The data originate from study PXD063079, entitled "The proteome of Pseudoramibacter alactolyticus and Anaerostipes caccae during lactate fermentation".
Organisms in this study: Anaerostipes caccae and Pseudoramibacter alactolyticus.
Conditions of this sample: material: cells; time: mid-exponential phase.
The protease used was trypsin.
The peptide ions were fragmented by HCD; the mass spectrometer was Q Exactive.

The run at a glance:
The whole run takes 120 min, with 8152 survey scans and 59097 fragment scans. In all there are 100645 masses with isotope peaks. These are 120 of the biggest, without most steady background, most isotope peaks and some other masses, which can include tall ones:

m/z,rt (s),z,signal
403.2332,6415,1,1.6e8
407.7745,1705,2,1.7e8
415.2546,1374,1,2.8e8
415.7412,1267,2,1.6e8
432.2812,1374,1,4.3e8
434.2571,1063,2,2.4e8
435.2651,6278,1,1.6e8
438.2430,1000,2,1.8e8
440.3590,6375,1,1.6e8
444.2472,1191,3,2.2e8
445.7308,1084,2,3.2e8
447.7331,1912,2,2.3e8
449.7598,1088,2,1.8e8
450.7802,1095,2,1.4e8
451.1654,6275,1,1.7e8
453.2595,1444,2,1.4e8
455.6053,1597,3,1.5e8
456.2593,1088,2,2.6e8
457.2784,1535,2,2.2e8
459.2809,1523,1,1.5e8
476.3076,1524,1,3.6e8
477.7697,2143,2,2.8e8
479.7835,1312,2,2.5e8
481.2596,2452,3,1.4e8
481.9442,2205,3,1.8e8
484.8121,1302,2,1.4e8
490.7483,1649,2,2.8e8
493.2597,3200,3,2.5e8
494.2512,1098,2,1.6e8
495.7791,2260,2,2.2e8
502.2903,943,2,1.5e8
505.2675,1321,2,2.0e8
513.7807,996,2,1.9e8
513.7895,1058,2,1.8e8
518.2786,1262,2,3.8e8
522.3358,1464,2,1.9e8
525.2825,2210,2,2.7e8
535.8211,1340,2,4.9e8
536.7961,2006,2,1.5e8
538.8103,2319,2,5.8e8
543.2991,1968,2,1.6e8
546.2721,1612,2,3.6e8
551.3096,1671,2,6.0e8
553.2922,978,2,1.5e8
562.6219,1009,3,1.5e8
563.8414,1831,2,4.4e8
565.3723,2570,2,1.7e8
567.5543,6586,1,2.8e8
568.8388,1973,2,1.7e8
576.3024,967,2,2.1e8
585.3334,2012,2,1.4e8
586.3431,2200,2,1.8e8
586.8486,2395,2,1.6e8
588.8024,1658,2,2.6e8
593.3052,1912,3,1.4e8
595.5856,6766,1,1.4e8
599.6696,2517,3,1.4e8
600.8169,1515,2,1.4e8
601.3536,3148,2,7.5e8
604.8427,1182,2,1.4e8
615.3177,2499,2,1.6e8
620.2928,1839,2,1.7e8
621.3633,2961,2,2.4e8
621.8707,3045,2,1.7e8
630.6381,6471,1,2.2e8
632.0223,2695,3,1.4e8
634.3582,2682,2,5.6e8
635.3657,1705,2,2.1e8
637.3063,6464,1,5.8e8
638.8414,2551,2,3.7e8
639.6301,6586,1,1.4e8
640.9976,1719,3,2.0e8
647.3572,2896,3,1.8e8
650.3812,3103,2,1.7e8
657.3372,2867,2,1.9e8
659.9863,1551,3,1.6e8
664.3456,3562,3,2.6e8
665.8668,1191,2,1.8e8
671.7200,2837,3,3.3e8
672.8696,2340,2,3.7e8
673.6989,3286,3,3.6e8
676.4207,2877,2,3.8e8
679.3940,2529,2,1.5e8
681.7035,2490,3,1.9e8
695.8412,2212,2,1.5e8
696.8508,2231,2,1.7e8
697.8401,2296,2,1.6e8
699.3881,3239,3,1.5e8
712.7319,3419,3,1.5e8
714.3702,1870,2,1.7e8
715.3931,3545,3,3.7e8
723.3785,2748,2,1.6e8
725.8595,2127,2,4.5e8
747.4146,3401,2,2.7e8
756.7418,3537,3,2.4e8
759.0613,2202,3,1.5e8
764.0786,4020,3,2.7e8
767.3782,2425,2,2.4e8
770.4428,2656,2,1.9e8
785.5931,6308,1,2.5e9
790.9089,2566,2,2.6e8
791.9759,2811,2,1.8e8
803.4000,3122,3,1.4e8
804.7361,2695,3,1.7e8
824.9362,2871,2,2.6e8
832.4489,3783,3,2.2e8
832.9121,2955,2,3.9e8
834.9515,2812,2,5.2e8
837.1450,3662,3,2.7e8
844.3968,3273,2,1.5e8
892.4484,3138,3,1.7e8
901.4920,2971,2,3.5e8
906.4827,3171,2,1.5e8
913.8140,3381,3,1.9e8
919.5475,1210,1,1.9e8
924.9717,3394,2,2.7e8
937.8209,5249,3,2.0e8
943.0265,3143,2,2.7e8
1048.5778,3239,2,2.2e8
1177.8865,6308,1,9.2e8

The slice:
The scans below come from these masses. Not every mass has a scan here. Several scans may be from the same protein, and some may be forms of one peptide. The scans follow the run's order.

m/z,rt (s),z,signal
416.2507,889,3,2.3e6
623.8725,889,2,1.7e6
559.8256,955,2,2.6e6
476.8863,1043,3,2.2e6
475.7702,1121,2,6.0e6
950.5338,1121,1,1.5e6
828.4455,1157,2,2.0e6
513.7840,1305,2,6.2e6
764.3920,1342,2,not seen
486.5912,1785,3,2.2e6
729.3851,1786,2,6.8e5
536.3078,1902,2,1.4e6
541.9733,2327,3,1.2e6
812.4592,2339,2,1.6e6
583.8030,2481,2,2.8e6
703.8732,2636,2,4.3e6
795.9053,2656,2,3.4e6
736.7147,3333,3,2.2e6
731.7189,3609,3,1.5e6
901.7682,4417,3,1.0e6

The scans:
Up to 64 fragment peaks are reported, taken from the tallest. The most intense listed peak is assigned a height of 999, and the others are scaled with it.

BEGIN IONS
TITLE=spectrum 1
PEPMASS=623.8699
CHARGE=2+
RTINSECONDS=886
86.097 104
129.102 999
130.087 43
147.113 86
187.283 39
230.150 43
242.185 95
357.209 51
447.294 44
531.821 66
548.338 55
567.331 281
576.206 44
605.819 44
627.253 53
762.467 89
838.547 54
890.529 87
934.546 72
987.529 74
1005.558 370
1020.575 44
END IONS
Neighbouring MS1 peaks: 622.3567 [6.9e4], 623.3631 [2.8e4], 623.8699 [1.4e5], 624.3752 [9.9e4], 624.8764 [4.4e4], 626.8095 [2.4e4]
Interpretation: LKDGATLTATKK (high, 90%)
From: Lipoprotein (ANACAC_03042, B0MHT0, Anaerostipes caccae)
Peak labels:
147.113	y1
447.294	y4
548.338	y5
762.467	y7
890.529	y9
1005.558	y10
567.331	y11^2
242.185	b2
357.209	b3
129.102	y1-H2O
130.087	y1-NH3
987.529	y10-H2O
230.150	int(TK)
86.097	imm(L/I)

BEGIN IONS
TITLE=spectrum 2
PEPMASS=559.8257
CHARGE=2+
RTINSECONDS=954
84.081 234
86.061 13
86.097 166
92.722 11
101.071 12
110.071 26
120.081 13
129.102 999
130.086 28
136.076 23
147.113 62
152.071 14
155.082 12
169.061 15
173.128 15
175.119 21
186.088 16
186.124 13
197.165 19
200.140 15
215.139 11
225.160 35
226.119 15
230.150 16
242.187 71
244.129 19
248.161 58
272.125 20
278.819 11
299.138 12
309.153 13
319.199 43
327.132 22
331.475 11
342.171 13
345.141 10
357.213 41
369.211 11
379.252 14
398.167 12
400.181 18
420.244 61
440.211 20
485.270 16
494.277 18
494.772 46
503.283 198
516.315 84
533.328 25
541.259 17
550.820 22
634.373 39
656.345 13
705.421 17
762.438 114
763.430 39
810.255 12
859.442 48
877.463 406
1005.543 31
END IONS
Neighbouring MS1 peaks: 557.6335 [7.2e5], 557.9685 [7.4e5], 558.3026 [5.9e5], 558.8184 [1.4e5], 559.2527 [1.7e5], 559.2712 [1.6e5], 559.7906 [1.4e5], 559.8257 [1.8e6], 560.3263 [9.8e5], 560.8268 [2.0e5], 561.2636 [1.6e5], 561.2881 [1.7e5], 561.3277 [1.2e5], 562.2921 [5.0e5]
Relative to scan 1, the neutral mass is about 128.09 Da lighter. Shared peaks include scan 1's b2, b3 and y1. Shifted by that mass: scan 1's y4 to 319.199 (y3 here), y5 to 420.244 (y4 here), y7 to 634.373 (y6 here), y9 to 762.438 (y8 here), y10 to 877.463 (y9 here).
Interpretation: LKDGATLTATK (very high, 99%)
From: Lipoprotein (ANACAC_03042, B0MHT0, Anaerostipes caccae)
Peak labels:
147.113	y1
248.161	y2
319.199	y3
420.244	y4
533.328	y5
634.373	y6
705.421	y7
762.438	y8
877.463	y9
1005.543	y10
503.283	y10^2
242.187	b2
357.213	b3
485.270	b5
129.102	y1-H2O
130.086	y1-NH3
230.150	y2-H2O
859.442	y9-H2O
494.277	y10-H2O^2
494.772	y10-NH3^2
225.160	b2-NH3
550.820	p-H2O^2
215.139	int(TL)
244.129	int(KD)
345.141	int(DGAT)
84.081	imm(K-NH3)
86.097	imm(L/I)

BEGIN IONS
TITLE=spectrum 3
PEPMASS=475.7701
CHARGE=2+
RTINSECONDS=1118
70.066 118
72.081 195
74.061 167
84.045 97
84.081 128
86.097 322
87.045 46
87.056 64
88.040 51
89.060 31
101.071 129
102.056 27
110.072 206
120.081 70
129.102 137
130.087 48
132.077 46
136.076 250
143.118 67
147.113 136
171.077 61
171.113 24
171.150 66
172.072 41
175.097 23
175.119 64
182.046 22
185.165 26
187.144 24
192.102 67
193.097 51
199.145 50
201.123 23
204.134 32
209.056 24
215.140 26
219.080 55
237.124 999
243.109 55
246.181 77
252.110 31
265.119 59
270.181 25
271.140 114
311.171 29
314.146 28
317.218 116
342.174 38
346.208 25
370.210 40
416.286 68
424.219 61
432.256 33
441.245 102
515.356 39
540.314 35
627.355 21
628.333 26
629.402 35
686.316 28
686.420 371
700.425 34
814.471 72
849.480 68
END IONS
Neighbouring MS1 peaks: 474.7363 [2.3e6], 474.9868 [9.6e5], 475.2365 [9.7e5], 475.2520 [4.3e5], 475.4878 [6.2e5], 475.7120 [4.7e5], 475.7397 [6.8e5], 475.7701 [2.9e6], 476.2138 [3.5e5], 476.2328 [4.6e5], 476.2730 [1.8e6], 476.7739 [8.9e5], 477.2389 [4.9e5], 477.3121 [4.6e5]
Interpretation: TYGNVVAVK (very high, 99%)
From: Lipoprotein (ANACAC_03042, B0MHT0, Anaerostipes caccae)
Peak labels:
147.113	y1
246.181	y2
317.218	y3
416.286	y4
515.356	y5
629.402	y6
686.420	y7
849.480	y8
265.119	b2
129.102	y1-H2O
130.087	y1-NH3
74.061	a1
237.124	a2
143.118	int(VA-CO)
171.113	int(VA)
171.150	int(VV-CO)
172.072	int(GN)
199.145	int(VV)
270.181	int(VVA)
271.140	int(GNV)
370.210	int(GNVV)
72.081	imm(V)
84.081	imm(K-NH3)
87.056	imm(N)
136.076	imm(Y)

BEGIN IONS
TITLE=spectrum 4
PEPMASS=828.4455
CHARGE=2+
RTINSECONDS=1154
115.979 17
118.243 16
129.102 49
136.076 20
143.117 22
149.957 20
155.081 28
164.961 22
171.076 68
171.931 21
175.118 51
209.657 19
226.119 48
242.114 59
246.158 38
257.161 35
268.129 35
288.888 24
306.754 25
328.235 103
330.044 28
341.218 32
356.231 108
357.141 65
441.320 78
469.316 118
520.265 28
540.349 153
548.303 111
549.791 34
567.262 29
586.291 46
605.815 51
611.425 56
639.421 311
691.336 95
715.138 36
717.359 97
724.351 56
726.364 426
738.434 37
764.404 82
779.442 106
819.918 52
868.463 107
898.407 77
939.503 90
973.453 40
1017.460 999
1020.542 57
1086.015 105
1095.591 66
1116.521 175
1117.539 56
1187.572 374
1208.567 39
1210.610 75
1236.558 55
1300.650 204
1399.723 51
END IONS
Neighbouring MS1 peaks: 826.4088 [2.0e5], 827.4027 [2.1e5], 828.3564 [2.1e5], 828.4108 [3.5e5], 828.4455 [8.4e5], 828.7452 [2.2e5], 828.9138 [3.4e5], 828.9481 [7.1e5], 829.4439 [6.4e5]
Interpretation: KGAVIAVPNDTTNEAR (very high, 99%)
From: Lipoprotein (ANACAC_03042, B0MHT0, Anaerostipes caccae)
Peak labels:
175.118	y1
246.158	y2
691.336	y6
1017.460	y9
1116.521	y10
1187.572	y11
1300.650	y12
1399.723	y13
764.404	y15^2
257.161	b3
356.231	b4
469.316	b5
540.349	b6
639.421	b7
328.235	a4
441.320	a5
611.425	a7
819.918	p-NH3^2
341.218	int(GAVI)

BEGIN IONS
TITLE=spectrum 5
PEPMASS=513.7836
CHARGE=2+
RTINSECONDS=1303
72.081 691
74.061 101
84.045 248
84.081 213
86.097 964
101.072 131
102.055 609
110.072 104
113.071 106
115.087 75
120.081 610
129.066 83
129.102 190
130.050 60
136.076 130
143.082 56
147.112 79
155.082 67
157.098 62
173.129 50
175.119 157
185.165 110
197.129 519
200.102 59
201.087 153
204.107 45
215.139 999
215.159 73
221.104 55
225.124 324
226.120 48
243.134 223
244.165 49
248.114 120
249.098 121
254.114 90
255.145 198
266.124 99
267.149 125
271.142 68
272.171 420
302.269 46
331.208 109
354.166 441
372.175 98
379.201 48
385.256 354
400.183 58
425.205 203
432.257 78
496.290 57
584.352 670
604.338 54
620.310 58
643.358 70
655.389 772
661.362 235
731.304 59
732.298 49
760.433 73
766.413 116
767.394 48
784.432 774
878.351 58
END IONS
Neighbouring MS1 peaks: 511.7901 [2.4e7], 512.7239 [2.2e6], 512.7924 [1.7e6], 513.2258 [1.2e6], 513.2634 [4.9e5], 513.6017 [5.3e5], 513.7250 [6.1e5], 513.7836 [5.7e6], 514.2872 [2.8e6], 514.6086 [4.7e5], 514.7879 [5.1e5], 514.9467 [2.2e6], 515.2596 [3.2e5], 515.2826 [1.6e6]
Interpretation: ELEAAQLPR (very high, 99%)
From: Lipoprotein (ANACAC_03042, B0MHT0, Anaerostipes caccae)
Peak labels:
175.119	y1
272.171	y2
385.256	y3
584.352	y5
655.389	y6
784.432	y7
243.134	b2
372.175	b3
255.145	y2-NH3
496.290	y4-NH3
225.124	b2-H2O
354.166	b3-H2O
425.205	b4-H2O
102.055	a1
215.139	a2
115.087	int(AA-CO)
143.082	int(AA)
200.102	int(AQ)
201.087	int(EA)
271.142	int(AAQ)
400.183	int(EAAQ)
84.045	imm(E-H2O)
86.097	imm(L/I)
101.072	imm(Q)

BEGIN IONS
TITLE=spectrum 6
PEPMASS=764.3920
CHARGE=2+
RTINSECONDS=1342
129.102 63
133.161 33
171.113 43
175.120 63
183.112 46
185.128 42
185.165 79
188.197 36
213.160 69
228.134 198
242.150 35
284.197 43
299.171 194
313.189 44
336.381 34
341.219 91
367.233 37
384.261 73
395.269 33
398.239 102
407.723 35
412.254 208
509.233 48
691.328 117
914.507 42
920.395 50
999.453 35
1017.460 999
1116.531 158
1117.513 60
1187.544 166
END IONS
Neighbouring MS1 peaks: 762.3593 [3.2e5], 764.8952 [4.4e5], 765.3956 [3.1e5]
Relative to scan 4, this peptide measures about 128.11 Da lighter. Recurring here: scan 4's y1, y6, y9 and y10.
Interpretation: GAVIAVPNDTTNEAR (very high, 99%)
From: Lipoprotein (ANACAC_03042, B0MHT0, Anaerostipes caccae)
Peak labels:
175.120	y1
691.328	y6
920.395	y8
1017.460	y9
509.233	y9^2
1116.531	y10
1187.544	y11
228.134	b3
341.219	b4
412.254	b5
999.453	y9-H2O
384.261	a5
171.113	int(AV)
185.128	int(IA)
185.165	int(VI-CO)
213.160	int(VI)
284.197	int(AVI)

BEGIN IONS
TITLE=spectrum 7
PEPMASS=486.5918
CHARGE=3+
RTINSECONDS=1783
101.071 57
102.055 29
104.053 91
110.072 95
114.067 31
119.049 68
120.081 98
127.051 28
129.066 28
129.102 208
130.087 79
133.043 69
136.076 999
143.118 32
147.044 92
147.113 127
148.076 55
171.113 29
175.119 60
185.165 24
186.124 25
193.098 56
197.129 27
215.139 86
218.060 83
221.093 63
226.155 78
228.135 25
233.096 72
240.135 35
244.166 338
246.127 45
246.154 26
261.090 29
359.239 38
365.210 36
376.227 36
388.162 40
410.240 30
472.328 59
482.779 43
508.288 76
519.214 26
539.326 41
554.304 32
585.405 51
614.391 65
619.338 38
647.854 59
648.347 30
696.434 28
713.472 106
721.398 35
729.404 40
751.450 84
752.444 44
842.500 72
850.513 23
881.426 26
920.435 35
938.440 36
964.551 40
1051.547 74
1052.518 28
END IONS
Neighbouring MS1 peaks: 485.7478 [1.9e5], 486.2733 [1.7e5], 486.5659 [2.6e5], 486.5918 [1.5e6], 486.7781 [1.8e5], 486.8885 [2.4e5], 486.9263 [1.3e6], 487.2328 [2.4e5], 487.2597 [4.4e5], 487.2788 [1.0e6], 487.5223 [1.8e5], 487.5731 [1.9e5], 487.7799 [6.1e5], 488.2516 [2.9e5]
Interpretation: YGC[Carbamidomethyl]INVHGSLLPK (very high, 99%)
From: Methionyl-tRNA formyltransferase (fmt, B0MGA1, Anaerostipes caccae)
Peak labels:
147.113	y1
244.166	y2
614.391	y6
751.450	y7
376.227	y7^2
850.513	y8
964.551	y9
482.779	y9^2
539.326	y10^2
619.338	y11^2
647.854	y12^2
221.093	b2
129.102	y1-H2O
130.087	y1-NH3
226.155	y2-H2O
193.098	a2
218.060	int(GC[Carbamidomethyl])
228.135	int(IN)
110.072	imm(H)
133.043	imm(C(cam))
136.076	imm(Y)
Likely interfering peptide: MEQLLLAR (2+), giving y1 175.119, y2 246.154, b2 261.090, y3 359.239, y4 472.328, y5 585.405, y6 713.472

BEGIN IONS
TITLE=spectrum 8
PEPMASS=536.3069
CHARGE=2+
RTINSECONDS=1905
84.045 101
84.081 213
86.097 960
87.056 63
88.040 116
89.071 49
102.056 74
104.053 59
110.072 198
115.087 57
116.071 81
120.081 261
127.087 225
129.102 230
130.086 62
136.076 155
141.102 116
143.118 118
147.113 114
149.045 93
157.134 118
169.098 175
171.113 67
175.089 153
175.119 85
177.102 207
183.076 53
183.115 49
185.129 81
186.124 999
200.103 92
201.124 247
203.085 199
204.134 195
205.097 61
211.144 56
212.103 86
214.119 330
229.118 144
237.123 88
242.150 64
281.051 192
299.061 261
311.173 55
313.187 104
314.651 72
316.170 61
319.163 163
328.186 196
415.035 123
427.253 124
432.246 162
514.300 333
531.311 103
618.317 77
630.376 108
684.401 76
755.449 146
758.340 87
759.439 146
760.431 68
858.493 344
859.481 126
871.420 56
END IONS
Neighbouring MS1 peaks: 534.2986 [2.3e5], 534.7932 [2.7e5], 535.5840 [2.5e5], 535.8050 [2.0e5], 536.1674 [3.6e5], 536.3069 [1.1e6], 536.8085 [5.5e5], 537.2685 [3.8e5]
Interpretation: NVVEVVIDGK (very high, 99%)
From: Cell division protein ZapA (ANACAC_00278, B0M9Q6, Anaerostipes caccae)
Peak labels:
147.113	y1
204.134	y2
319.163	y3
432.246	y4
531.311	y5
858.493	y8
214.119	b2
313.187	b3
129.102	y1-H2O
130.086	y1-NH3
87.056	a1
186.124	a2
328.186	int(VVE)
427.253	int(VVEV)
84.045	imm(E-H2O)
84.081	imm(K-NH3)
86.097	imm(L/I)
88.040	imm(D)
102.056	imm(E)

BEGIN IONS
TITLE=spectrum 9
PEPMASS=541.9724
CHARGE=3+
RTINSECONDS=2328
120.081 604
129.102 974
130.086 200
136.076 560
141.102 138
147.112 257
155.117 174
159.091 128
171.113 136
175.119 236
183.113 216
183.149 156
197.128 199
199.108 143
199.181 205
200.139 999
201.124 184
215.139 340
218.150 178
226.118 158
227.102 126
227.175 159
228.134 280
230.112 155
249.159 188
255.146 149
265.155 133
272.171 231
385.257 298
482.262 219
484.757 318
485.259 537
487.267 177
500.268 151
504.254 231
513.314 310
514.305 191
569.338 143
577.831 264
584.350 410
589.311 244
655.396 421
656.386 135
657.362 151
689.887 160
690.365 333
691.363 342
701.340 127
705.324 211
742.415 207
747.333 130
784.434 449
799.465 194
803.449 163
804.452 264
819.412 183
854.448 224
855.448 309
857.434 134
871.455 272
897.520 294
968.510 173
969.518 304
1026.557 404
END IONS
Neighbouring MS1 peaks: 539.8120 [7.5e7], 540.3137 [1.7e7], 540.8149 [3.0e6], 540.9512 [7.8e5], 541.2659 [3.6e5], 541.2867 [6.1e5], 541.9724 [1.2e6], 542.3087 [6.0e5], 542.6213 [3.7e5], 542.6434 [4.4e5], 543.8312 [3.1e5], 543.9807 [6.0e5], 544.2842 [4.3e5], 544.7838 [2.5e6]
Against scan 5, the neutral mass is about 597.34 Da heavier. Shared peaks include scan 5's y1, y2, y3, y5, y6 and y7. Moved by the same mass: that scan's b3 to 969.518 (b8 here).
Interpretation: NIEIKELEAAQLPR (high, 90%)
From: Lipoprotein (ANACAC_03042, B0MHT0, Anaerostipes caccae)
Peak labels:
175.119	y1
272.171	y2
385.257	y3
513.314	y4
584.350	y5
655.396	y6
784.434	y7
897.520	y8
1026.557	y9
577.831	y10^2
228.134	b2
969.518	b8
485.259	b8^2
255.146	y2-NH3
689.887	y12-H2O^2
200.139	a2
500.268	int(EIKE)
Likely interfering peptide: IPEFLTYAK (2+), giving y1 147.112, y2 218.150, y4 482.262, y6 742.415, y7 871.455, y8 968.510

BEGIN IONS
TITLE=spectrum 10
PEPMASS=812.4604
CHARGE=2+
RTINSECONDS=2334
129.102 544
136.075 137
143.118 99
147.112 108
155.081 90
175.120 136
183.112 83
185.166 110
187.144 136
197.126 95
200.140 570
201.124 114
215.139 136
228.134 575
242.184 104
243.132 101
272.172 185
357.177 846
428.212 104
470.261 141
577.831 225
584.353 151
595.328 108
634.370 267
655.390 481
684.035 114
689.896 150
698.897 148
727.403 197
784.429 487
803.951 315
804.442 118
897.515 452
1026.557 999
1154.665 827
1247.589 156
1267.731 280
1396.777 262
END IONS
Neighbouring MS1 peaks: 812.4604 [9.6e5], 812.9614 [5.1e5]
The same neutral mass as scan 9, at another charge and at about the same time. Shared peaks include scan 9's y1, y2, y5, y6, y7, y8, y9 and y10^2.
Interpretation: NIEIKELEAAQLPR (very high, 99%)
From: Lipoprotein (ANACAC_03042, B0MHT0, Anaerostipes caccae)
Peak labels:
175.120	y1
272.172	y2
584.353	y5
655.390	y6
784.429	y7
897.515	y8
1026.557	y9
1154.665	y10
577.831	y10^2
1267.731	y11
634.370	y11^2
1396.777	y12
698.897	y12^2
228.134	b2
357.177	b3
470.261	b4
727.403	b6
689.896	y12-H2O^2
200.140	a2
803.951	p-NH3^2
215.139	int(IE-CO)
242.184	int(IK)
243.132	int(IE)

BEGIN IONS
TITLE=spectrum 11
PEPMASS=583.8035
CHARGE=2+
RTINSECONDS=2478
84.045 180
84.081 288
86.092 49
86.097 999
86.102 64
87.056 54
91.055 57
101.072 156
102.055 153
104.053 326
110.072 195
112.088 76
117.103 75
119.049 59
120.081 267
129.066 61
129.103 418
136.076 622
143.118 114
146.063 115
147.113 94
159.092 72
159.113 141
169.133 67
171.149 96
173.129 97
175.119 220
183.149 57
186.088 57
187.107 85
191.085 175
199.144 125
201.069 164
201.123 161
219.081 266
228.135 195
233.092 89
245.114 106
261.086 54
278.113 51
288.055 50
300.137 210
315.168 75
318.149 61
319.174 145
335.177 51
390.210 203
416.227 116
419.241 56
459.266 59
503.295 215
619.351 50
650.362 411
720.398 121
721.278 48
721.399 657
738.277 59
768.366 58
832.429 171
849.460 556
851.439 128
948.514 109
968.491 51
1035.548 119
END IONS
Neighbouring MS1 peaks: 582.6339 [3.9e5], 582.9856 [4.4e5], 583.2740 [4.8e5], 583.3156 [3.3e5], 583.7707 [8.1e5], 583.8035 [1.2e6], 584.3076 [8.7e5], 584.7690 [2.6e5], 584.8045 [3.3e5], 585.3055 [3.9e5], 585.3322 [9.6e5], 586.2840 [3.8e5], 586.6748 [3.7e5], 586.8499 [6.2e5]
Interpretation: MSVQAFLAGSR (very high, 99%)
From: Methionyl-tRNA formyltransferase (fmt, B0MGA1, Anaerostipes caccae)
Peak labels:
175.119	y1
319.174	y3
390.210	y4
503.295	y5
650.362	y6
721.399	y7
849.460	y8
219.081	b2
318.149	b3
832.429	y8-NH3
416.227	y8-H2O^2
201.069	b2-H2O
300.137	b3-H2O
191.085	a2
129.066	int(AG)
159.113	int(SV-CO)
187.107	int(SV)
228.135	int(VQ)
315.168	int(SVQ)
84.045	imm(Q-NH3)
86.097	imm(L/I)
101.072	imm(Q)
104.053	imm(M)
112.088	imm(R-NH3)
120.081	imm(F)

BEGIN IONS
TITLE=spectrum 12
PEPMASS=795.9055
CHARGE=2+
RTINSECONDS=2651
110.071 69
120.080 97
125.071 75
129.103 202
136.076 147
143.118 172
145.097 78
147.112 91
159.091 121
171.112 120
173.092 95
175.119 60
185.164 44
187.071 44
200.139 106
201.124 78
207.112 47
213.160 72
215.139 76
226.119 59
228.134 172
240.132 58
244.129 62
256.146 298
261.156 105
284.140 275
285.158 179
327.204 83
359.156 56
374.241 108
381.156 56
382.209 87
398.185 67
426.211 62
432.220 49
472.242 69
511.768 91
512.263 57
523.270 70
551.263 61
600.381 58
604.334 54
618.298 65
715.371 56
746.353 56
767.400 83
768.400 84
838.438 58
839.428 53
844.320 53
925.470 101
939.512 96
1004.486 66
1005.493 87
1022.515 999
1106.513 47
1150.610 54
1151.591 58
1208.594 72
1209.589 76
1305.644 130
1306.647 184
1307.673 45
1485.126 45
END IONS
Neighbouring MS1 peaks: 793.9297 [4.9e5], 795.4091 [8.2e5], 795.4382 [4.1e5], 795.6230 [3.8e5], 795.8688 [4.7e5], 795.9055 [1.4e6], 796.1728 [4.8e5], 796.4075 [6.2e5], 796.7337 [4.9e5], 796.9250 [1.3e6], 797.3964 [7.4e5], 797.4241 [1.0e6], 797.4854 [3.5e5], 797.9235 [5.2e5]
Interpretation: GLNPWPSAYTELGGK selected as M+1 (very high, 99%)
From: Methionyl-tRNA formyltransferase (fmt, B0MGA1, Anaerostipes caccae)
Peak labels:
147.112	y1
261.156	y3
374.241	y4
604.334	y6
767.400	y7
838.438	y8
925.470	y9
1022.515	y10
511.768	y10^2
1208.594	y11
1305.644	y12
171.112	b2
285.158	b3
382.209	b4
129.103	y1-H2O
244.129	y3-NH3
1004.486	y10-H2O
1005.493	y10-NH3
551.263	b5-NH3
143.118	a2
200.139	int(LN-CO)
228.134	int(LN)
256.146	int(PW-CO)
284.140	int(PW)
398.185	int(NPW)
136.076	imm(Y)
159.091	imm(W)
768.400	y7 13C
1209.589	y11 13C
1306.647	y12 13C

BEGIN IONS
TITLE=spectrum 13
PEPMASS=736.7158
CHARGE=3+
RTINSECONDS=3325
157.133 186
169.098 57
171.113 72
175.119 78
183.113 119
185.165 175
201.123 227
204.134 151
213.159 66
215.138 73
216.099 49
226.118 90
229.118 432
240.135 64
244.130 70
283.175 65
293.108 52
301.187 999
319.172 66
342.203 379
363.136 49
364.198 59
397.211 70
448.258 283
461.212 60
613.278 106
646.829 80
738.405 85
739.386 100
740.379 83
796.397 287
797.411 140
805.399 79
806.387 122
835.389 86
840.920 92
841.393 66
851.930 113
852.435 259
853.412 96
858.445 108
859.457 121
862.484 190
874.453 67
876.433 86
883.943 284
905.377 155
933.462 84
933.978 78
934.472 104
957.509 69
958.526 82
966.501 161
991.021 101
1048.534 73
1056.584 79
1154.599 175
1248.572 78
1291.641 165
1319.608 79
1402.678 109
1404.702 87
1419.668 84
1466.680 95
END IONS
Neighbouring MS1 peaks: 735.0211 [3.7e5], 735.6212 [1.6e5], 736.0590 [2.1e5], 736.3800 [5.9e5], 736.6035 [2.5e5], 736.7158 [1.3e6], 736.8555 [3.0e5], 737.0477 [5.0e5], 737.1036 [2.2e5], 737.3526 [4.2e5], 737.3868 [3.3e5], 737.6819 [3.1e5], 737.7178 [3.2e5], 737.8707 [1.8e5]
Interpretation: LDLVSAGM[Oxidation]IHYEPFGIFPGK selected as M+1 (high, 90%)
From: Lipoprotein (ANACAC_03042, B0MHT0, Anaerostipes caccae)
Peak labels:
204.134	y2
301.187	y3
448.258	y4
862.484	y8
1154.599	y10
1291.641	y11
883.943	y16^2
933.462	y17^2
229.118	b2
342.203	b3
283.175	y3-H2O
796.397	y14-NH3^2
851.930	y16-CH4SO^2
201.123	a2
171.113	int(GI)
185.165	int(LV-CO)
213.159	int(LV)
216.099	int(SAG)
363.136	int(SAGM[Oxidation])
852.435	y16-CH4SO^2 13C

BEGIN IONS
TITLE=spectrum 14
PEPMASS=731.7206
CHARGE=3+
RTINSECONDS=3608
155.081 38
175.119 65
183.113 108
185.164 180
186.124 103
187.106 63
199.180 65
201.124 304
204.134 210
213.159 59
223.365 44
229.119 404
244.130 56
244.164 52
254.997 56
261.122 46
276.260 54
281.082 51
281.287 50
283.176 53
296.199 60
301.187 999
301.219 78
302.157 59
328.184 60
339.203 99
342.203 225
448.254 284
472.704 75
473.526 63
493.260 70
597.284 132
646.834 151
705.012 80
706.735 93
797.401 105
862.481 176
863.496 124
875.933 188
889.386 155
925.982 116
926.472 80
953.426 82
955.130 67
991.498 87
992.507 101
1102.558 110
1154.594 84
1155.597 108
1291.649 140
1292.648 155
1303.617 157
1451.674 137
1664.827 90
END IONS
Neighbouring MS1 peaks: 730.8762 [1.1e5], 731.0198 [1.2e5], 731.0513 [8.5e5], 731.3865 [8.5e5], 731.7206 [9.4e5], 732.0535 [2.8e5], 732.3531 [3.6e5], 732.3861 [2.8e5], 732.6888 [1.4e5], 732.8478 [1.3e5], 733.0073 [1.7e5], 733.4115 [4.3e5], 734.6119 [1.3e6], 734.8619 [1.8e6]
Interpretation: LDLVSAGMIHYEPFGIFPGK selected as M+2 (high, 90%)
From: Lipoprotein (ANACAC_03042, B0MHT0, Anaerostipes caccae)
Peak labels:
204.134	y2
301.187	y3
448.254	y4
862.481	y8
1154.594	y10
1291.649	y11
875.933	y16^2
229.119	b2
342.203	b3
186.124	y2-H2O
187.106	y2-NH3
283.176	y3-H2O
201.124	a2
155.081	int(PG)
185.164	int(LV-CO)
213.159	int(LV)
328.184	int(DLV)
1155.597	y10 13C
1292.648	y11 13C

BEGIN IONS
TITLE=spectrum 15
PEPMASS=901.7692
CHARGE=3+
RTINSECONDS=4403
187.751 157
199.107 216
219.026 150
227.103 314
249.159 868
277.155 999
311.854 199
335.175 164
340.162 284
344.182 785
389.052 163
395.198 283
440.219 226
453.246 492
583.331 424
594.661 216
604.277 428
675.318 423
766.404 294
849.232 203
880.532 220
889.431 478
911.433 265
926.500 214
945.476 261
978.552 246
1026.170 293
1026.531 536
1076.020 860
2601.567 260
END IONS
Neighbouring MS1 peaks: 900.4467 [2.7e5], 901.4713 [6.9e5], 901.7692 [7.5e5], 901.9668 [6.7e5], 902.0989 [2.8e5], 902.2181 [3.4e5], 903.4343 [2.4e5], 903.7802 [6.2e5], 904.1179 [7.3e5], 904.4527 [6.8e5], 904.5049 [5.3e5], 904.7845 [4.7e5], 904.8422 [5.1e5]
Interpretation: LYYLGGEEPEEFMHQIASYLNAK selected as M+1 (low, 60%)
From: Cell division protein ZapA (ANACAC_00278, B0M9Q6, Anaerostipes caccae), if the peptide is right
Peak labels:
766.404	y7
889.431	y15^2
277.155	b2
440.219	b3
249.159	a2

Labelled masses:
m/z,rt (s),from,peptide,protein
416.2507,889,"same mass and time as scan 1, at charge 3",LKDGATLTATKK,Lipoprotein (B0MHT0)
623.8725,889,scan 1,LKDGATLTATKK,Lipoprotein (B0MHT0)
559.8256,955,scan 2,LKDGATLTATK,Lipoprotein (B0MHT0)
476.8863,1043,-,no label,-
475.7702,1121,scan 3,TYGNVVAVK,Lipoprotein (B0MHT0)
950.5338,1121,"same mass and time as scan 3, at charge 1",TYGNVVAVK,Lipoprotein (B0MHT0)
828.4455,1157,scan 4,KGAVIAVPNDTTNEAR,Lipoprotein (B0MHT0)
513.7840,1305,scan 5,ELEAAQLPR,Lipoprotein (B0MHT0)
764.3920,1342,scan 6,GAVIAVPNDTTNEAR,Lipoprotein (B0MHT0)
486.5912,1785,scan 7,YGC[Carbamidomethyl]INVHGSLLPK,fmt
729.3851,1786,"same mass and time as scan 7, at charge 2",YGC[Carbamidomethyl]INVHGSLLPK,fmt
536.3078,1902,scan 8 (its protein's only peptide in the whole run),NVVEVVIDGK,Cell division protein ZapA (B0M9Q6) (rests on one peptide)
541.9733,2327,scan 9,NIEIKELEAAQLPR,Lipoprotein (B0MHT0)
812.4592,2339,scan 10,NIEIKELEAAQLPR,Lipoprotein (B0MHT0)
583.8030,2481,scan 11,MSVQAFLAGSR,fmt
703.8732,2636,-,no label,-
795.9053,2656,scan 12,GLNPWPSAYTELGGK selected as M+1,fmt
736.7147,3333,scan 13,LDLVSAGM[Oxidation]IHYEPFGIFPGK selected as M+1,Lipoprotein (B0MHT0)
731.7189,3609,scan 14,LDLVSAGMIHYEPFGIFPGK selected as M+2,Lipoprotein (B0MHT0)
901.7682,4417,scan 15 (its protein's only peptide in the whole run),LYYLGGEEPEEFMHQIASYLNAK selected as M+1 (uncertain),"Cell division protein ZapA (B0M9Q6), if the peptide is right (rests on one peptide)"

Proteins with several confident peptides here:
- Scans 1, 2, 3, 4, 5, 6, 9, 10, 13 and 14: 8 peptides of Lipoprotein (ANACAC_03042, B0MHT0, Anaerostipes caccae). These scans cover residues 98-117, 126-141, 154-165, 173-186 and 226-234 of its 271 residues.
- Scans 7, 11 and 12: 3 peptides of Methionyl-tRNA formyltransferase (fmt, B0MGA1, Anaerostipes caccae). These scans cover residues 111-123, 236-250 and 301-311 of its 320 residues.